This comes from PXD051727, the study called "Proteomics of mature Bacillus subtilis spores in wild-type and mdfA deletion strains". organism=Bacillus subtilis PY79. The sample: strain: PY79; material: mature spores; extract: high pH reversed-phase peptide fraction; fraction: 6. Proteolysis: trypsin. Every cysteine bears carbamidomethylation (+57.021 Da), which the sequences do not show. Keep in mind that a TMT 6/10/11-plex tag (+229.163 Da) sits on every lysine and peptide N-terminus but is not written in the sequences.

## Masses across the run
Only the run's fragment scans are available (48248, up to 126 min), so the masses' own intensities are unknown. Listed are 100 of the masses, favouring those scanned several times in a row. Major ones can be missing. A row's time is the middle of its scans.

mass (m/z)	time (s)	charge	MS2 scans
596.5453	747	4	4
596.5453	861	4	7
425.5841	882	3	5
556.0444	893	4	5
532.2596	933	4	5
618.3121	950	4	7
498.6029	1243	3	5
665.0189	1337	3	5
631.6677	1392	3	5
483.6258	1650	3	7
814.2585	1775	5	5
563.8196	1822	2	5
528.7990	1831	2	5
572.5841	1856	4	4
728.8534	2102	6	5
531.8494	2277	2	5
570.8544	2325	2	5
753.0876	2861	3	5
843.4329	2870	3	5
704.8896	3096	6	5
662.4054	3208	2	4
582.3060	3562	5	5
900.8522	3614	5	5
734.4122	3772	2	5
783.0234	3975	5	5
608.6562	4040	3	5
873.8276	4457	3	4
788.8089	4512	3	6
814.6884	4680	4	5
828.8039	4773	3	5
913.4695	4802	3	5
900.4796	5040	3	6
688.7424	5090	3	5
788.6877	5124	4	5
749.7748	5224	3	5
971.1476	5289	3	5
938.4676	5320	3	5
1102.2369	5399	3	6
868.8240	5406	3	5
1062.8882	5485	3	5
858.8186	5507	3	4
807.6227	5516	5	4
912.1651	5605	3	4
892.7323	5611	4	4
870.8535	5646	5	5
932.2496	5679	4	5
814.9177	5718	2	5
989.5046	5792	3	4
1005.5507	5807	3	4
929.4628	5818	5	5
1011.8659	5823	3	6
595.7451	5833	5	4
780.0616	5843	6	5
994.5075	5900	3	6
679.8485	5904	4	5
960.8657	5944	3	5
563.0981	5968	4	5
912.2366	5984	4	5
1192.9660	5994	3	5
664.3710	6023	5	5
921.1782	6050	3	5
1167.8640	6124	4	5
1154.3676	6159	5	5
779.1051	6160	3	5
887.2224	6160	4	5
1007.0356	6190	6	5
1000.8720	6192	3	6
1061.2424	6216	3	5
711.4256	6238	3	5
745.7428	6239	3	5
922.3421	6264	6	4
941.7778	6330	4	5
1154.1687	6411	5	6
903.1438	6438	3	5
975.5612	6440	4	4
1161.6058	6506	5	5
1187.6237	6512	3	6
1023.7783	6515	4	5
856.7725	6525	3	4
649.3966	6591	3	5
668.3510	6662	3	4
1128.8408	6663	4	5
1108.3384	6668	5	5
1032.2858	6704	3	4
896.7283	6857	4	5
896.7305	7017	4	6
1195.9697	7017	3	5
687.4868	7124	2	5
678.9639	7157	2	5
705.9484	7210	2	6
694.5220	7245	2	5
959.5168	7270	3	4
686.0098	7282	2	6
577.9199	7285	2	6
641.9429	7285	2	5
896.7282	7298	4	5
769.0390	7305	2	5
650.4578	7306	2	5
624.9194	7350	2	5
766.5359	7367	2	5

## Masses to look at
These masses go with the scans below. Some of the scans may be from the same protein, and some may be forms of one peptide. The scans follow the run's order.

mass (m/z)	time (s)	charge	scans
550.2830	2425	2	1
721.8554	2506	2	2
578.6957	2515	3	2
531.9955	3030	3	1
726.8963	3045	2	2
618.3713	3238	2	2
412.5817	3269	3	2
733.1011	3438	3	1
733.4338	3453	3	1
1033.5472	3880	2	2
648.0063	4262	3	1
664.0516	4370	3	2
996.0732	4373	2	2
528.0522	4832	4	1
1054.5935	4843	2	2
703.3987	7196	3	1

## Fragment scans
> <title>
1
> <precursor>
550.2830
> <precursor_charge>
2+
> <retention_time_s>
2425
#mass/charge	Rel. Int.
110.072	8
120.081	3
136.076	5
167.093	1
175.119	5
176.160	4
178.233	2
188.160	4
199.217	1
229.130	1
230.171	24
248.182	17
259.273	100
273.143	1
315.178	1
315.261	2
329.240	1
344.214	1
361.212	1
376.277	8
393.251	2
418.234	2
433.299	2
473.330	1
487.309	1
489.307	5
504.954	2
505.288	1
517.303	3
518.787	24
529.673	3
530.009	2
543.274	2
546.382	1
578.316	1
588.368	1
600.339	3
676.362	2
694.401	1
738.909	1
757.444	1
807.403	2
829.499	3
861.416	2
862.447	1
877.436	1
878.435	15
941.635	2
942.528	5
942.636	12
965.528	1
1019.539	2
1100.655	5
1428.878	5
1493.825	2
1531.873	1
Best candidate: MGVM[Oxidation]FNR
Probability correct: 90%
Alternatives: none
Source protein: Succinate dehydrogenase flavoprotein subunit (sdhA, P08065)
Fragment matches: 120.081 immonium F, 175.119 y1, 230.171 tag ion, 361.212 b1, 418.234 b2, 489.307 a3, 517.303 b3, 600.339 b4-CH4SO

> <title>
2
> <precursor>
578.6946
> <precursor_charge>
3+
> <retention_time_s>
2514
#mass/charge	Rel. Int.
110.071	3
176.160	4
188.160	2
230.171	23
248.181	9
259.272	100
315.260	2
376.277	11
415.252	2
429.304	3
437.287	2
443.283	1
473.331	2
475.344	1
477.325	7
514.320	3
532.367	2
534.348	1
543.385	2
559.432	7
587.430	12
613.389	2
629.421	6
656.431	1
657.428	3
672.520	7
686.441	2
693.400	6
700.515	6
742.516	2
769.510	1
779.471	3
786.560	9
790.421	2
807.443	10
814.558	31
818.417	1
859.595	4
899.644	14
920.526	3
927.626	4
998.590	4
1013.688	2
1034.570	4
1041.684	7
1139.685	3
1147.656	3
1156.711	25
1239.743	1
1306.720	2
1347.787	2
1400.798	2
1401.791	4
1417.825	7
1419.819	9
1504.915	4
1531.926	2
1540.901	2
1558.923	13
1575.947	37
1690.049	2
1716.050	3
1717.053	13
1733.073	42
Best candidate: KININDTTK
Probability correct: 99%
Alternatives: none
Source protein: Succinate dehydrogenase flavoprotein subunit (sdhA, P08065)
Fragment matches: 230.171 tag ion, 376.277 y1, 477.325 y2, 559.432 a1, 587.430 b1, 672.520 a2, 693.400 y4, 700.515 b2, 786.560 a3, 790.421 y5-NH3, 807.443 y5, 814.558 b3, 920.526 y6, 1013.688 a5, 1034.570 y7, 1041.684 b5, 1139.685 b6-NH3, 1147.656 y8, 1156.711 b6, 1239.743 b7-H2O

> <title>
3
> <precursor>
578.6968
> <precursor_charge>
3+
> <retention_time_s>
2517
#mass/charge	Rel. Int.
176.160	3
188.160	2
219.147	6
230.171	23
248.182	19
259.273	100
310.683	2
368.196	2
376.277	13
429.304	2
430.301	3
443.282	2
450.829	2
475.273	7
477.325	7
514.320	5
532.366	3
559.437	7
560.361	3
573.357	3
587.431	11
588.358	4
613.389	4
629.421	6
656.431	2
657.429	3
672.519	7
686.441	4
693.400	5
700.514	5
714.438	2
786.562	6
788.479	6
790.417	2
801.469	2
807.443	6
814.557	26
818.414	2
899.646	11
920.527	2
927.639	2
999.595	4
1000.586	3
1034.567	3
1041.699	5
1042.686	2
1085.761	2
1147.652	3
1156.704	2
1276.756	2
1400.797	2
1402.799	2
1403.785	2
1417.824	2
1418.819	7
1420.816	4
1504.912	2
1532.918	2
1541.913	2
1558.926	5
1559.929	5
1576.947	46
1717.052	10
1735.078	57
Same precursor as scan 2 and at about the same time. Recurring here: that scan's b6, y1, y2, y4, y5, y6, y7 and y8.
Best candidate: KININDTTK
Probability correct: 99%
Alternatives: none
Source protein: Succinate dehydrogenase flavoprotein subunit (sdhA, P08065)
Fragment matches: 230.171 tag ion, 376.277 y1, 477.325 y2, 559.437 a1, 560.361 y3-H2O, 587.431 b1, 672.519 a2, 693.400 y4, 700.514 b2, 786.562 a3, 790.417 y5-NH3, 807.443 y5, 814.557 b3, 899.646 a4, 920.527 y6, 927.639 b4, 1034.567 y7, 1147.652 y8, 1156.704 b6

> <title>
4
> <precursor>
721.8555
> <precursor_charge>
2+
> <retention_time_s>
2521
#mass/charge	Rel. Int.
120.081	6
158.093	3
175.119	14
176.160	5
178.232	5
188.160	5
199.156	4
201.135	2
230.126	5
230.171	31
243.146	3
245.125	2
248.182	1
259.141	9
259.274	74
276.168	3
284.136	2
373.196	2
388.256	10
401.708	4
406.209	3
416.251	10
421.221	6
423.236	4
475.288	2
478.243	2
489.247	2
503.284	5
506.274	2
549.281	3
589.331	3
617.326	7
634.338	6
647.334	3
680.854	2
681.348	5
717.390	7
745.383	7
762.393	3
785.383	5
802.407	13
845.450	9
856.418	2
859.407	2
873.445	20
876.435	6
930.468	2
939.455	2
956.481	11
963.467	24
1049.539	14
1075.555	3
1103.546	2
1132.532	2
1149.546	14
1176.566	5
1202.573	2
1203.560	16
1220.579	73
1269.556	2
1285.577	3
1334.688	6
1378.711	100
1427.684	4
Best candidate: WSNQGAM[Oxidation]FTR
Probability correct: 99%
Alternatives: none
Source protein: Succinate dehydrogenase flavoprotein subunit (sdhA, P08065)
Fragment matches: 120.081 immonium F, 158.093 y1-NH3, 175.119 y1, 230.171 tag ion, 259.141 y2-NH3, 276.168 y2, 388.256 a1, 406.209 y3-NH3, 416.251 b1, 423.236 y3, 475.288 a2, 503.284 b2, 506.274 y4-CH4SO, 589.331 a3, 617.326 b3, 717.390 a4, 745.383 b4, 762.393 y7-CH4SO, 785.383 b5-NH3, 802.407 b5, 845.450 a6, 856.418 b6-NH3, 873.445 b6, 876.435 y8-CH4SO, 956.481 b7-CH4SO, 963.467 y9-CH4SO, 1103.546 b8-CH4SO, 1149.546 b8-H2O

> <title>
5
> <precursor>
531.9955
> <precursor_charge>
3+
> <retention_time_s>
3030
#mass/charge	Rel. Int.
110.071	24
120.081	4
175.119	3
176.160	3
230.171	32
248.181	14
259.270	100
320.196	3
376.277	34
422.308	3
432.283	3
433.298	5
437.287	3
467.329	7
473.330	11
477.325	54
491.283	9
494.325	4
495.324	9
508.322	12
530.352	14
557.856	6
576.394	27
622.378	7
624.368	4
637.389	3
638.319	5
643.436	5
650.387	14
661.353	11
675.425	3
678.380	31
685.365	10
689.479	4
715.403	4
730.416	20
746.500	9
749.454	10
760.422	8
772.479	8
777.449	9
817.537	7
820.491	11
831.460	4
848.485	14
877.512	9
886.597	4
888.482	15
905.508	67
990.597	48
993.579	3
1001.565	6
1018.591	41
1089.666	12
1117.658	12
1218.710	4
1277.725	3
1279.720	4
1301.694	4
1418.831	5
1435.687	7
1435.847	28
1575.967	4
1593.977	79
Best candidate: RYEVAGLVTK
Probability correct: 99%
Alternatives: none
Source protein: Succinate dehydrogenase flavoprotein subunit (sdhA, P08065)
Fragment matches: 230.171 tag ion, 376.277 y1, 477.325 y2, 576.394 y3, 650.387 a3, 661.353 b3-NH3, 678.380 b3, 689.479 y4, 746.500 y5, 749.454 a4, 760.422 b4-NH3, 777.449 b4, 817.537 y6, 820.491 a5, 831.460 b5-NH3, 848.485 b5, 877.512 a6, 888.482 b6-NH3, 905.508 b6, 990.597 a7, 1001.565 b7-NH3, 1018.591 b7, 1089.666 a8, 1117.658 b8, 1218.710 b9, 1593.977 precursor

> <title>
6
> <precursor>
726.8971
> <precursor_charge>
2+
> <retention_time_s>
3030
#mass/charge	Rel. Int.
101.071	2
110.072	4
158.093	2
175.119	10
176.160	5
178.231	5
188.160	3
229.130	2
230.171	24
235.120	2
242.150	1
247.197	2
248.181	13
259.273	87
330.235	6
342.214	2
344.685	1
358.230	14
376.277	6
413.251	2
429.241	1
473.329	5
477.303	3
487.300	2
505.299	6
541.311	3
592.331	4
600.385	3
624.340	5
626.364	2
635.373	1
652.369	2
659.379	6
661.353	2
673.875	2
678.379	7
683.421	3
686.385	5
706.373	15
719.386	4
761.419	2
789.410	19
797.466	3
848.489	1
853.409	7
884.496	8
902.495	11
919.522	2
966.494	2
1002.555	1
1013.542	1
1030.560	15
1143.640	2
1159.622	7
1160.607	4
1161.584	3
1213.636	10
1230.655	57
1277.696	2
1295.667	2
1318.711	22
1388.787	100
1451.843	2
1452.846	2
Best candidate: QFSNM[Oxidation]LQLAR
Probability correct: 90%
Alternatives: none
Source protein: Succinate dehydrogenase flavoprotein subunit (sdhA, P08065)
Fragment matches: 101.071 immonium Q, 158.093 y1-NH3, 175.119 y1, 229.130 y2-NH3, 230.171 tag ion, 330.235 a1, 342.214 y3-NH3, 358.230 b1, 477.303 a2, 487.300 y4, 505.299 b2, 592.331 b3, 600.385 y5, 678.379 a4, 683.421 y6-CH4SO, 706.373 b4, 789.410 b5-CH4SO, 797.466 y7-CH4SO, 853.409 b5, 884.496 y8-CH4SO, 902.495 b6-CH4SO, 966.494 b6, 1030.560 b7-CH4SO, 1143.640 b8-CH4SO

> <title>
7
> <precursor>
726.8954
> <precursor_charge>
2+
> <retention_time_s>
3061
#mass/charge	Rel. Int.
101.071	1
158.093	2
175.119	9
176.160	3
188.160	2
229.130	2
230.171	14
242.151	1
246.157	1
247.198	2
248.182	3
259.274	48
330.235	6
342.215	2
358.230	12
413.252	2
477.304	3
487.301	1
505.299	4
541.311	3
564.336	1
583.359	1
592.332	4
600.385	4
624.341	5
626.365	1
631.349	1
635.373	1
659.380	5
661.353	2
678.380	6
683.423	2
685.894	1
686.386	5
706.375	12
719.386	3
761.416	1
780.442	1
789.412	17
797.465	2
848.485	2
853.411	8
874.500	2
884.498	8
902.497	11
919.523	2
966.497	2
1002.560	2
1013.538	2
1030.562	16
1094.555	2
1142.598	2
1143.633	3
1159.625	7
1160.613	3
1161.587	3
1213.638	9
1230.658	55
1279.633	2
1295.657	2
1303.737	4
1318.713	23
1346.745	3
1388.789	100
Same precursor as scan 6. Recurring here: that scan's b2, b3, b4, b5, b6, y1, y4 and y5.
Best candidate: QFSNM[Oxidation]LQLAR
Probability correct: 99%
Alternatives: none
Source protein: Succinate dehydrogenase flavoprotein subunit (sdhA, P08065)
Fragment matches: 101.071 immonium Q, 158.093 y1-NH3, 175.119 y1, 229.130 y2-NH3, 230.171 tag ion, 246.157 y2, 330.235 a1, 342.215 y3-NH3, 358.230 b1, 477.304 a2, 487.301 y4, 505.299 b2, 564.336 a3, 583.359 y5-NH3, 592.332 b3, 600.385 y5, 678.380 a4, 683.423 y6-CH4SO, 706.375 b4, 789.412 b5-CH4SO, 797.465 y7-CH4SO, 853.411 b5, 884.498 y8-CH4SO, 902.497 b6-CH4SO, 966.497 b6, 1030.562 b7-CH4SO, 1094.555 b7, 1143.633 b8-CH4SO

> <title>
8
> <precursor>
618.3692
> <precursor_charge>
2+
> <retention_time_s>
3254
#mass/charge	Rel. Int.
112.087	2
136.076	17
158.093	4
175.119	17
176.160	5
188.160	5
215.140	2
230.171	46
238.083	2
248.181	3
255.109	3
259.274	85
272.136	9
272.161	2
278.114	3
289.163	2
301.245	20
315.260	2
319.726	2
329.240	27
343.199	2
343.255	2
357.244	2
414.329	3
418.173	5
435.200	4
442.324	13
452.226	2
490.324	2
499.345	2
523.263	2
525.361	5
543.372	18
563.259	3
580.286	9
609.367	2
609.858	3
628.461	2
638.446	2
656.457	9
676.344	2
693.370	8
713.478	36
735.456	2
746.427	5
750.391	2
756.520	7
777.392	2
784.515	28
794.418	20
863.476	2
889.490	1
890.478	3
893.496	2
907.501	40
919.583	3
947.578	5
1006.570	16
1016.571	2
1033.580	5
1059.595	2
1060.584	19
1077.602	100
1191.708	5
Best candidate: VITLGAYNR
Probability correct: 99%
Alternatives: none
Source protein: Succinate dehydrogenase flavoprotein subunit (sdhA, P08065)
Fragment matches: 112.087 immonium R-NH3, 136.076 immonium Y, 158.093 y1-NH3, 175.119 y1, 215.140 internal-IT, 230.171 tag ion, 272.136 y2-NH3, 272.161 internal-TLG, 278.114 internal-YN, 289.163 y2, 301.245 a1, 329.240 b1, 343.199 internal-TLGA, 414.329 a2, 435.200 y3-NH3, 442.324 b2, 452.226 y3, 523.263 y4, 525.361 b3-H2O, 543.372 b3, 563.259 y5-NH3, 580.286 y5, 609.367 precursor-H2O++, 609.858 precursor-NH3++, 628.461 a4, 638.446 b4-H2O, 656.457 b4, 676.344 y6-NH3, 693.370 y6, 713.478 b5, 756.520 a6, 777.392 y7-NH3, 784.515 b6, 794.418 y7, 889.490 y8-H2O, 890.478 y8-NH3, 907.501 y8, 919.583 a7, 947.578 b7

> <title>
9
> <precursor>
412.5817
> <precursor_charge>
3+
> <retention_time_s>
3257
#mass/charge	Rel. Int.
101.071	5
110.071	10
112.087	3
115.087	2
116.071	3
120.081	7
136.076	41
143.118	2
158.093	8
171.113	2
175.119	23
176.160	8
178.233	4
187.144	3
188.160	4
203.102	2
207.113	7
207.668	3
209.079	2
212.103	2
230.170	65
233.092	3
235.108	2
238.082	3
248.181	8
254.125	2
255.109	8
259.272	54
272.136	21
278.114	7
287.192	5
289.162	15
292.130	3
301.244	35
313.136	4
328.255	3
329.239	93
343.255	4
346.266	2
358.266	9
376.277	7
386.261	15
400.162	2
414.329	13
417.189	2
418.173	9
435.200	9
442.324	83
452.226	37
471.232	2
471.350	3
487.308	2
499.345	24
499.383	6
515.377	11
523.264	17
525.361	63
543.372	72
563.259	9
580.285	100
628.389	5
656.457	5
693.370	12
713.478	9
The same neutral mass as scan 8, in a different charge state and at about the same time. Recurring here: that scan's b4, b5, y1, y2, y3, y4, y5 and y6.
Best candidate: VITLGAYNR
Probability correct: 99%
Alternatives: none
Source protein: Succinate dehydrogenase flavoprotein subunit (sdhA, P08065)
Fragment matches: 112.087 immonium R-NH3, 136.076 immonium Y, 143.118 internal-LG-CO, 158.093 y1-NH3, 171.113 internal-LG, 175.119 y1, 207.113 internal-AY-CO, 230.170 tag ion, 235.108 internal-AY, 272.136 y2-NH3, 278.114 internal-YN, 289.162 y2, 292.130 internal-GAY, 301.244 a1, 329.239 b1, 414.329 a2, 435.200 y3-NH3, 442.324 b2, 452.226 y3, 515.377 a3, 523.264 y4, 525.361 b3-H2O, 543.372 b3, 563.259 y5-NH3, 580.285 y5, 656.457 b4, 693.370 y6, 713.478 b5

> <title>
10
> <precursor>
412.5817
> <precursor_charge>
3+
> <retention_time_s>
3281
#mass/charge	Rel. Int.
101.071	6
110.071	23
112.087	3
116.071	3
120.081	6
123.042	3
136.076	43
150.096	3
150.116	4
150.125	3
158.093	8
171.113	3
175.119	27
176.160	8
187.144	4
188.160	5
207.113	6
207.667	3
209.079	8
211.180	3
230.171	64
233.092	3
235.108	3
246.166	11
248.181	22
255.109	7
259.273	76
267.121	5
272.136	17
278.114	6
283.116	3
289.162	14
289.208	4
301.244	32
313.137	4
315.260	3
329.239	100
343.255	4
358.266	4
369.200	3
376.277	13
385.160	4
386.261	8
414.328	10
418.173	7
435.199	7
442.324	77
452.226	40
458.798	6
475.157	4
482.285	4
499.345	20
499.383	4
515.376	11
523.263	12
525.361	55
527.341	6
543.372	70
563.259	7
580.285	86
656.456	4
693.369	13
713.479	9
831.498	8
The same precursor as scan 9 and at about the same time. Recurring here: that scan's b4, b5, y1, y2, y3, y4, y5 and y6.
Best candidate: VITLGAYNR
Probability correct: 99%
Alternatives: none
Source protein: Succinate dehydrogenase flavoprotein subunit (sdhA, P08065)
Fragment matches: 112.087 immonium R-NH3, 136.076 immonium Y, 158.093 y1-NH3, 171.113 internal-LG, 175.119 y1, 207.113 internal-AY-CO, 230.171 tag ion, 235.108 internal-AY, 272.136 y2-NH3, 278.114 internal-YN, 289.162 y2, 301.244 a1, 329.239 b1, 414.328 a2, 435.199 y3-NH3, 442.324 b2, 452.226 y3, 515.376 a3, 523.263 y4, 525.361 b3-H2O, 543.372 b3, 563.259 y5-NH3, 580.285 y5, 656.456 b4, 693.369 y6, 713.479 b5

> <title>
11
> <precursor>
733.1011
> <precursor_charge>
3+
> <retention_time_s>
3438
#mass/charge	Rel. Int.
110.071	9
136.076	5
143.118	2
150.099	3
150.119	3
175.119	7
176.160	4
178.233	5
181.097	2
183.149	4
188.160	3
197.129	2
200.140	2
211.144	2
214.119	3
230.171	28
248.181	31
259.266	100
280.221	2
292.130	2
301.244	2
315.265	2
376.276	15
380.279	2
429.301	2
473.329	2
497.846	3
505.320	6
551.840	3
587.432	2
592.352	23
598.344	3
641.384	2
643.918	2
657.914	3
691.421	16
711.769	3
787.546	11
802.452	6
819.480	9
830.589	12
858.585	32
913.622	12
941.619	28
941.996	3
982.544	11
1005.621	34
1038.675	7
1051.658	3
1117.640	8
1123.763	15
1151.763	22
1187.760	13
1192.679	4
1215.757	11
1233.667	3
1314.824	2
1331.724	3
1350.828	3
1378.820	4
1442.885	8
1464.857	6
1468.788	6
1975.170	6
Best candidate: KLSAM[Oxidation]PLYQVSEK
Probability correct: 99%
Alternatives: none
Source protein: Stage V sporulation protein AA (spoVAA, P40866)
Fragment matches: 136.076 immonium Y, 230.171 tag ion, 376.276 y1, 505.320 y2, 551.840 b6++, 587.432 b1, 592.352 y3, 691.421 y4, 711.769 precursor-CH4SO+++, 787.546 b3, 802.452 y5-NH3, 819.480 y5, 830.589 a4, 858.585 b4, 941.619 b5-CH4SO, 982.544 y6, 1005.621 b5, 1038.675 b6-CH4SO, 1151.763 b7-CH4SO, 1187.760 a7, 1192.679 y8, 1215.757 b7, 1314.824 b8-CH4SO, 1350.828 a8, 1378.820 b8, 1442.885 b9-CH4SO

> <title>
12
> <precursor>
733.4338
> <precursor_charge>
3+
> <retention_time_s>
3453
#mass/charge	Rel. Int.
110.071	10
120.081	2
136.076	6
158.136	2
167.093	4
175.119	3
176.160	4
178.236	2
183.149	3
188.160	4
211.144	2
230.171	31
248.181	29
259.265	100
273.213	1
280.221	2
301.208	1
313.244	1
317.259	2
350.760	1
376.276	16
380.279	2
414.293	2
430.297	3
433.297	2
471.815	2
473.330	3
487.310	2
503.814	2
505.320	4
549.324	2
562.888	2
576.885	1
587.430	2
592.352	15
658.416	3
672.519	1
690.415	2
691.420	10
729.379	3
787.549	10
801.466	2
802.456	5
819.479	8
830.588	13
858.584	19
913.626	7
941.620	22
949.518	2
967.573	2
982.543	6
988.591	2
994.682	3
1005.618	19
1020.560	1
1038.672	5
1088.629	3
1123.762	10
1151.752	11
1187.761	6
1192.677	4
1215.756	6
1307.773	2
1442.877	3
Best candidate: KLSAM[Oxidation]PLYQVSEK via the M+1 peak
Probability correct: 99%
Alternatives: none
Source protein: Stage V sporulation protein AA (spoVAA, P40866)
Fragment matches: 136.076 immonium Y, 230.171 tag ion, 350.760 b2++, 376.276 y1, 487.310 y2-H2O, 505.320 y2, 587.430 b1, 592.352 y3, 672.519 a2, 691.420 y4, 787.549 b3, 801.466 y5-H2O, 802.456 y5-NH3, 819.479 y5, 830.588 a4, 858.584 b4, 941.620 b5-CH4SO, 982.543 y6, 988.591 b5-NH3, 1005.618 b5, 1038.672 b6-CH4SO, 1151.752 b7-CH4SO, 1187.761 a7, 1192.677 y8, 1215.756 b7, 1442.877 b9-CH4SO

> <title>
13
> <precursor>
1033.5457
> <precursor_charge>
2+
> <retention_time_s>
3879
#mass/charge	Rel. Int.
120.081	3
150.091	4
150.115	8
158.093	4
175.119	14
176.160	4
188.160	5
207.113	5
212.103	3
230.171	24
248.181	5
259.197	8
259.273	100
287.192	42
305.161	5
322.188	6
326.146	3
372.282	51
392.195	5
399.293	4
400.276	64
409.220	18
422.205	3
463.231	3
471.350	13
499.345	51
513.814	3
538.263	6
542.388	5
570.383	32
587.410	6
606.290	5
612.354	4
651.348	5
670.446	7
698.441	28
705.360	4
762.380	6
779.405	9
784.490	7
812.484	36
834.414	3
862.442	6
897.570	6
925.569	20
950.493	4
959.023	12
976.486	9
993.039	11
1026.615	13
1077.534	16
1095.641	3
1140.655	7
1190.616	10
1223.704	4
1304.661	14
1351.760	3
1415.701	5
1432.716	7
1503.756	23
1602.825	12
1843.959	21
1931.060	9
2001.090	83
Best candidate: GIVAQNLTNM[Oxidation]QIESFR
Probability correct: 99%
Alternatives: none
Source protein: Succinate dehydrogenase flavoprotein subunit (sdhA, P08065)
Fragment matches: 120.081 immonium F, 158.093 y1-NH3, 175.119 y1, 230.171 tag ion, 259.197 a1, 287.192 b1, 305.161 y2-NH3, 322.188 y2, 372.282 a2, 392.195 y3-NH3, 400.276 b2, 409.220 y3, 471.350 a3, 499.345 b3, 538.263 y4, 542.388 a4, 570.383 b4, 651.348 y5, 670.446 a5, 698.441 b5, 762.380 y6-NH3, 779.405 y6, 784.490 a6, 812.484 b6, 862.442 y7-CH4SO, 897.570 a7, 925.569 b7, 976.486 y8-CH4SO, 1026.615 b8, 1077.534 y9-CH4SO, 1140.655 b9, 1190.616 y10-CH4SO, 1223.704 b10-CH4SO, 1304.661 y11-CH4SO, 1351.760 b11-CH4SO, 1432.716 y12-CH4SO, 1503.756 y13-CH4SO, 1602.825 y14-CH4SO

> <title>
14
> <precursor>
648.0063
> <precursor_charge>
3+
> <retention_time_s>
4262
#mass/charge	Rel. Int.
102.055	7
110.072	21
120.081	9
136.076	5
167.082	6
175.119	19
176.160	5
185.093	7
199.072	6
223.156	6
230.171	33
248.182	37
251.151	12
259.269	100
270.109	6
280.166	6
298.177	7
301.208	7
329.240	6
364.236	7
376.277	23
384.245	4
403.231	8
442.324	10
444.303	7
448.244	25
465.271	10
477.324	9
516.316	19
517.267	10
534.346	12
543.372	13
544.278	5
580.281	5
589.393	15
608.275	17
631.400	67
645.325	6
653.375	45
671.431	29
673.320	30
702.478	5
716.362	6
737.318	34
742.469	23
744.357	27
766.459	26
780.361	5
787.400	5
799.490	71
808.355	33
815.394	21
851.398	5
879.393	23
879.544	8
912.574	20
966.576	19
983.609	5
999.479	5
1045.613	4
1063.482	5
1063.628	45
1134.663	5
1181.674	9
Best candidate: AM[Oxidation]CEAAPSIIHLLDR
Probability correct: 99%
Alternatives: none
Source protein: Succinate dehydrogenase flavoprotein subunit (sdhA, P08065)
Fragment matches: 102.055 immonium E, 110.072 immonium H, 175.119 y1, 230.171 tag ion, 280.166 internal-PSI-H2O, 298.177 internal-PSI, 301.208 b1, 364.236 internal-IIH, 384.245 b2-CH4SO, 403.231 y3, 448.244 b2, 516.316 y4, 544.278 b3-CH4SO, 580.281 a3, 608.275 b3, 653.375 y5, 673.320 b4-CH4SO, 737.318 b4, 744.357 b5-CH4SO, 766.459 y6, 780.361 a5, 808.355 b5, 815.394 b6-CH4SO, 851.398 a6, 879.393 b6, 879.544 y7, 966.576 y8, 999.479 b8-CH4SO, 1045.613 y9-H2O, 1063.482 b8, 1063.628 y9, 1134.663 y10
Apparently also in the isolation window: TLVQAGLAESLPGTK (3+, m/z 648.39): 376.277 y1, 444.303 b2, 477.324 y2, 534.346 y3, 543.372 b3, 631.400 y4, 671.431 b4, 742.469 b5, 799.490 b6, 912.574 b7, 983.609 b8

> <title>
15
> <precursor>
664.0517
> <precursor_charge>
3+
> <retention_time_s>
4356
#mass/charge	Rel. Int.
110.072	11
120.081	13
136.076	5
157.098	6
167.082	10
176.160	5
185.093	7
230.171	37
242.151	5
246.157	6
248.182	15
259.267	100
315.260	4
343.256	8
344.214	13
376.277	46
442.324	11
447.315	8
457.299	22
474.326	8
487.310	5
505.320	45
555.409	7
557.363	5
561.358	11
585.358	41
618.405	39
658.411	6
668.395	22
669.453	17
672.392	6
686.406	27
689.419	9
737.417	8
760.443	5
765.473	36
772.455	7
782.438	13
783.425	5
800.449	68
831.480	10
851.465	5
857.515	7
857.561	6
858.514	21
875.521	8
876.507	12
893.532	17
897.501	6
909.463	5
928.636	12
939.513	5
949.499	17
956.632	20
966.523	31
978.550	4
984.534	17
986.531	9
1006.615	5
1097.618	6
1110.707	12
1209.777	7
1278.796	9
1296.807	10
Best candidate: NLQTNPSIQFLEK
Probability correct: 99%
Alternatives: none
Source protein: HTH-type transcriptional regulator SinR (sinR, P06533)
Fragment matches: 120.081 immonium F, 157.098 internal-PS-CO, 167.082 internal-PS-H2O, 185.093 internal-PS, 230.171 tag ion, 242.151 internal-LQ, 344.214 b1, 376.277 y1, 457.299 b2, 487.310 y2-H2O, 505.320 y2, 557.363 a3, 585.358 b3, 618.405 y3, 658.411 a4, 668.395 b4-H2O, 686.406 b4, 765.473 y4, 772.455 a5, 782.438 b5-H2O, 783.425 b5-NH3, 800.449 b5, 875.521 y5-H2O, 876.507 y5-NH3, 893.532 y5, 897.501 b6, 966.523 b7-H2O, 984.534 b7, 1006.615 y6, 1097.618 b8

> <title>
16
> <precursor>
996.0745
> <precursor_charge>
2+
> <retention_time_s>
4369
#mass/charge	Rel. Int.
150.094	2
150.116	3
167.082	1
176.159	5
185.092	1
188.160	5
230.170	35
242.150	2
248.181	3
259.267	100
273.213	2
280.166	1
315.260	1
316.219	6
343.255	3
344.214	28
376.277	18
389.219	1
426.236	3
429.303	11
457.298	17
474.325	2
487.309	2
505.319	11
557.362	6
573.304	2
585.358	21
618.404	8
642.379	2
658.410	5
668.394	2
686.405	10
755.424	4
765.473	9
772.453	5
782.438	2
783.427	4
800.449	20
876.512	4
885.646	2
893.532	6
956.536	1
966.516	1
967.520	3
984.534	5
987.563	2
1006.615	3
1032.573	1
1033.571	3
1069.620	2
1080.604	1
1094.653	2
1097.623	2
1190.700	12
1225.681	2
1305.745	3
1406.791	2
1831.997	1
Best candidate: NLQTNPSIQFLEK via the M+1 peak
Probability correct: 99%
Alternatives: none
Source protein: HTH-type transcriptional regulator SinR (sinR, P06533)
Fragment matches: 167.082 internal-PS-H2O, 185.092 internal-PS, 230.170 tag ion, 242.150 internal-LQ, 316.219 a1, 344.214 b1, 376.277 y1, 389.219 internal-IQF, 426.236 internal-PSIQ, 429.303 a2, 457.298 b2, 487.309 y2-H2O, 505.319 y2, 557.362 a3, 573.304 internal-PSIQF, 585.358 b3, 618.404 y3, 658.410 a4, 668.394 b4-H2O, 686.405 b4, 765.473 y4, 772.453 a5, 782.438 b5-H2O, 783.427 b5-NH3, 800.449 b5, 876.512 y5-NH3, 893.532 y5, 956.536 a7, 966.516 b7-H2O, 967.520 b7-H2O isotope, 984.534 b7, 1006.615 y6, 1069.620 a8, 1097.623 b8, 1190.700 y8, 1225.681 b9

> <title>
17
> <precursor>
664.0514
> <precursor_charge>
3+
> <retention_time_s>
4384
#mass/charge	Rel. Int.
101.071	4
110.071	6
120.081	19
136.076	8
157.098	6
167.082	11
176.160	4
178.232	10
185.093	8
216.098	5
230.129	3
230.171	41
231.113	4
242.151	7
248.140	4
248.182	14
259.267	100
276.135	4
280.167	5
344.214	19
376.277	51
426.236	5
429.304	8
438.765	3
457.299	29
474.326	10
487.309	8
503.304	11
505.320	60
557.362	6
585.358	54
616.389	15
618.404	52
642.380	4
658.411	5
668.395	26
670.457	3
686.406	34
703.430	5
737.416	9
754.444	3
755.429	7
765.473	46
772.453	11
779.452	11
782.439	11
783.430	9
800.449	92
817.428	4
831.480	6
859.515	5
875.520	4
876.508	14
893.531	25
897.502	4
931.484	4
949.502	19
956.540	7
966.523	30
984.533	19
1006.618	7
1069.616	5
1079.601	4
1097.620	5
Same precursor as scan 15 and at about the same time. Recurring here: that scan's b7, b8, y1, y2, y3, y4, y5 and y6.
Best candidate: NLQTNPSIQFLEK
Probability correct: 99%
Alternatives: none
Source protein: HTH-type transcriptional regulator SinR (sinR, P06533)
Fragment matches: 101.071 immonium Q, 120.081 immonium F, 157.098 internal-PS-CO, 167.082 internal-PS-H2O, 185.093 internal-PS, 216.098 internal-TN, 230.171 tag ion, 242.151 internal-LQ, 248.140 internal-QF-CO, 276.135 internal-QF, 344.214 b1, 376.277 y1, 426.236 internal-PSIQ, 429.304 a2, 457.299 b2, 487.309 y2-H2O, 505.320 y2, 557.362 a3, 585.358 b3, 618.404 y3, 658.411 a4, 668.395 b4-H2O, 686.406 b4, 765.473 y4, 772.453 a5, 782.439 b5-H2O, 800.449 b5, 875.520 y5-H2O, 876.508 y5-NH3, 893.531 y5, 897.502 b6, 956.540 a7, 966.523 b7-H2O, 984.533 b7, 1006.618 y6, 1079.601 b8-H2O, 1097.620 b8

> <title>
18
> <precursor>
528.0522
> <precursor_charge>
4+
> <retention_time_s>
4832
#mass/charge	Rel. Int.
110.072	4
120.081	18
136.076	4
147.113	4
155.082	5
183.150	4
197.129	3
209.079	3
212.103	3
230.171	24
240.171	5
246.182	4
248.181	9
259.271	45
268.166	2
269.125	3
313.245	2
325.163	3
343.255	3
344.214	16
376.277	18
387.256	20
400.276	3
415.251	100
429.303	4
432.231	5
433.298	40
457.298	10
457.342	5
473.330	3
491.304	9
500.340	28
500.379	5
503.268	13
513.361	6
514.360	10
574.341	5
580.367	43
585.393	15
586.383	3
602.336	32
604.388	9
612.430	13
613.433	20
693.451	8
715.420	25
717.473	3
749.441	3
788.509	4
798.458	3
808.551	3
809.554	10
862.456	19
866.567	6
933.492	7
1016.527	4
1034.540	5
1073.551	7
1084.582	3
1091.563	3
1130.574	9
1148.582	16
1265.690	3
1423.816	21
Best candidate: SDAVIM[Oxidation]ATGGPGIIFGK via the M+1 peak
Probability correct: 99%
Alternatives: none
Source protein: Succinate dehydrogenase flavoprotein subunit (sdhA, P08065)
Fragment matches: 120.081 immonium F, 212.103 internal-GGP, 230.171 tag ion, 268.166 internal-PGI, 269.125 internal-GGPG, 376.277 y1, 432.231 b2, 433.298 y2, 503.268 b3, 574.341 a4, 580.367 y3, 602.336 b4, 693.451 y4, 715.420 b5, 798.458 b6-CH4SO, 862.456 b6, 933.492 b7, 1016.527 b8-H2O, 1034.540 b8, 1073.551 b9-H2O, 1084.582 b10-CH4SO, 1091.563 b9, 1130.574 b10-H2O, 1148.582 b10

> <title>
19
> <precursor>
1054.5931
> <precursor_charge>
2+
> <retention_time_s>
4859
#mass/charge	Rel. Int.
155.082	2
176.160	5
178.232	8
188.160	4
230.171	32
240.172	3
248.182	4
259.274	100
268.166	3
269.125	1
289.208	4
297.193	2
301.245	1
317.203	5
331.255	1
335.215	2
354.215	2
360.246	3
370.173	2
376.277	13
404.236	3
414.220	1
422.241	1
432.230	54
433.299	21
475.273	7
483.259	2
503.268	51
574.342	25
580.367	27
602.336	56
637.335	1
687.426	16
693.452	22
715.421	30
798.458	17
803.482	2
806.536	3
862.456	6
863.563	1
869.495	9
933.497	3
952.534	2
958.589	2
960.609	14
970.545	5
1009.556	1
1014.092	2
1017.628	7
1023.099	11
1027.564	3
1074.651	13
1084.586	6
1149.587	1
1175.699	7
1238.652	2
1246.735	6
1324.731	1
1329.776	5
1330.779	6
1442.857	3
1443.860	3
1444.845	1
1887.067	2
Best candidate: SDAVIM[Oxidation]ATGGPGIIFGK
Probability correct: 99%
Alternatives: none
Source protein: Succinate dehydrogenase flavoprotein subunit (sdhA, P08065)
Fragment matches: 155.082 internal-GP, 230.171 tag ion, 268.166 internal-PGI, 269.125 internal-GGPG, 289.208 a1, 317.203 b1, 376.277 y1, 404.236 a2, 414.220 b2-H2O, 432.230 b2, 433.299 y2, 475.273 a3, 503.268 b3, 574.342 a4, 580.367 y3, 602.336 b4, 687.426 a5, 693.452 y4, 715.421 b5, 798.458 b6-CH4SO, 806.536 y5, 862.456 b6, 863.563 y6, 869.495 b7-CH4SO, 933.497 b7, 960.609 y7, 970.545 b8-CH4SO, 1017.628 y8, 1027.564 b9-CH4SO, 1074.651 y9, 1084.586 b10-CH4SO, 1175.699 y10, 1246.735 y11, 1329.776 y12-CH4SO, 1330.779 y12-CH4SO isotope, 1442.857 y13-CH4SO, 1443.860 y13-CH4SO isotope

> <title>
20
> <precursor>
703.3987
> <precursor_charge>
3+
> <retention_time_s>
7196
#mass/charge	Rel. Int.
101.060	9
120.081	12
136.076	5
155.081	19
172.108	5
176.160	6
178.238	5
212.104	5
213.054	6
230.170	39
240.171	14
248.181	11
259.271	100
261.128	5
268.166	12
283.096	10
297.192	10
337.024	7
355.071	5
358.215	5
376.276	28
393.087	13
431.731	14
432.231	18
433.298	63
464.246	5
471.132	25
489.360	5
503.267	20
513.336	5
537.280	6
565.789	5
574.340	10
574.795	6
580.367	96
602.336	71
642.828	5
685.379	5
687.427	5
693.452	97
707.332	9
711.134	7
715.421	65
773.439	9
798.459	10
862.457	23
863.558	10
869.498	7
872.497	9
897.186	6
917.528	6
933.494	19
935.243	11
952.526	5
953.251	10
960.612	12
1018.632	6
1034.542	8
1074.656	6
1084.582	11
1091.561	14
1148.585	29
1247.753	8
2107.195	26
Same neutral mass as scan 19, in a different charge state, but 39 min later. Recurring here: scan 19's b7, y1, y2, y3, y4, y6, y7 and y9.
Best candidate: SDAVIM[Oxidation]ATGGPGIIFGK
Probability correct: 99%
Alternatives: none
Source protein: Succinate dehydrogenase flavoprotein subunit (sdhA, P08065)
Fragment matches: 120.081 immonium F, 155.081 internal-GP, 212.104 internal-GGP, 230.170 tag ion, 261.128 internal-IM[Oxidation], 268.166 internal-PGI, 376.276 y1, 432.231 b2, 433.298 y2, 503.267 b3, 574.340 a4, 580.367 y3, 602.336 b4, 687.427 a5, 693.452 y4, 715.421 b5, 798.459 b6-CH4SO, 862.457 b6, 863.558 y6, 869.498 b7-CH4SO, 933.494 b7, 960.612 y7, 1034.542 b8, 1074.656 y9, 1084.582 b10-CH4SO, 1091.561 b9, 1148.585 b10

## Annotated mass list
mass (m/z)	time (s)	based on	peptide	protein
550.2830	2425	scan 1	MGVM[Oxidation]FNR	sdhA
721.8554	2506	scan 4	WSNQGAM[Oxidation]FTR	sdhA
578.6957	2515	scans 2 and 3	KININDTTK	sdhA
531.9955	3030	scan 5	RYEVAGLVTK	sdhA
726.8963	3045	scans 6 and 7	QFSNM[Oxidation]LQLAR	sdhA
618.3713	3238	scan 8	VITLGAYNR	sdhA
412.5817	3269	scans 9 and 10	VITLGAYNR	sdhA
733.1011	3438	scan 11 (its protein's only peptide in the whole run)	KLSAM[Oxidation]PLYQVSEK	spoVAA (rests on one peptide)
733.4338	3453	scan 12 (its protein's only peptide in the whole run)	KLSAM[Oxidation]PLYQVSEK via the M+1 peak	spoVAA (rests on one peptide)
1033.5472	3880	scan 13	GIVAQNLTNM[Oxidation]QIESFR	sdhA
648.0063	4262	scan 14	AM[Oxidation]CEAAPSIIHLLDR	sdhA
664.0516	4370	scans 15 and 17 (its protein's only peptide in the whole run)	NLQTNPSIQFLEK	sinR (rests on one peptide)
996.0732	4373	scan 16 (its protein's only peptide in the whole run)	NLQTNPSIQFLEK via the M+1 peak	sinR (rests on one peptide)
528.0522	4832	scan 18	SDAVIM[Oxidation]ATGGPGIIFGK via the M+1 peak	sdhA
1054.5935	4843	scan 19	SDAVIM[Oxidation]ATGGPGIIFGK	sdhA
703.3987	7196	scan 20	SDAVIM[Oxidation]ATGGPGIIFGK	sdhA

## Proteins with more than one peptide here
- Scans 1, 2, 3, 4, 5, 6, 7, 8, 9, 10, 13, 14, 18, 19 and 20: 9 peptides of Succinate dehydrogenase flavoprotein subunit (sdhA, P08065). These scans cover residues 84-105, 145-154, 173-205 and 488-525 of its 586 residues.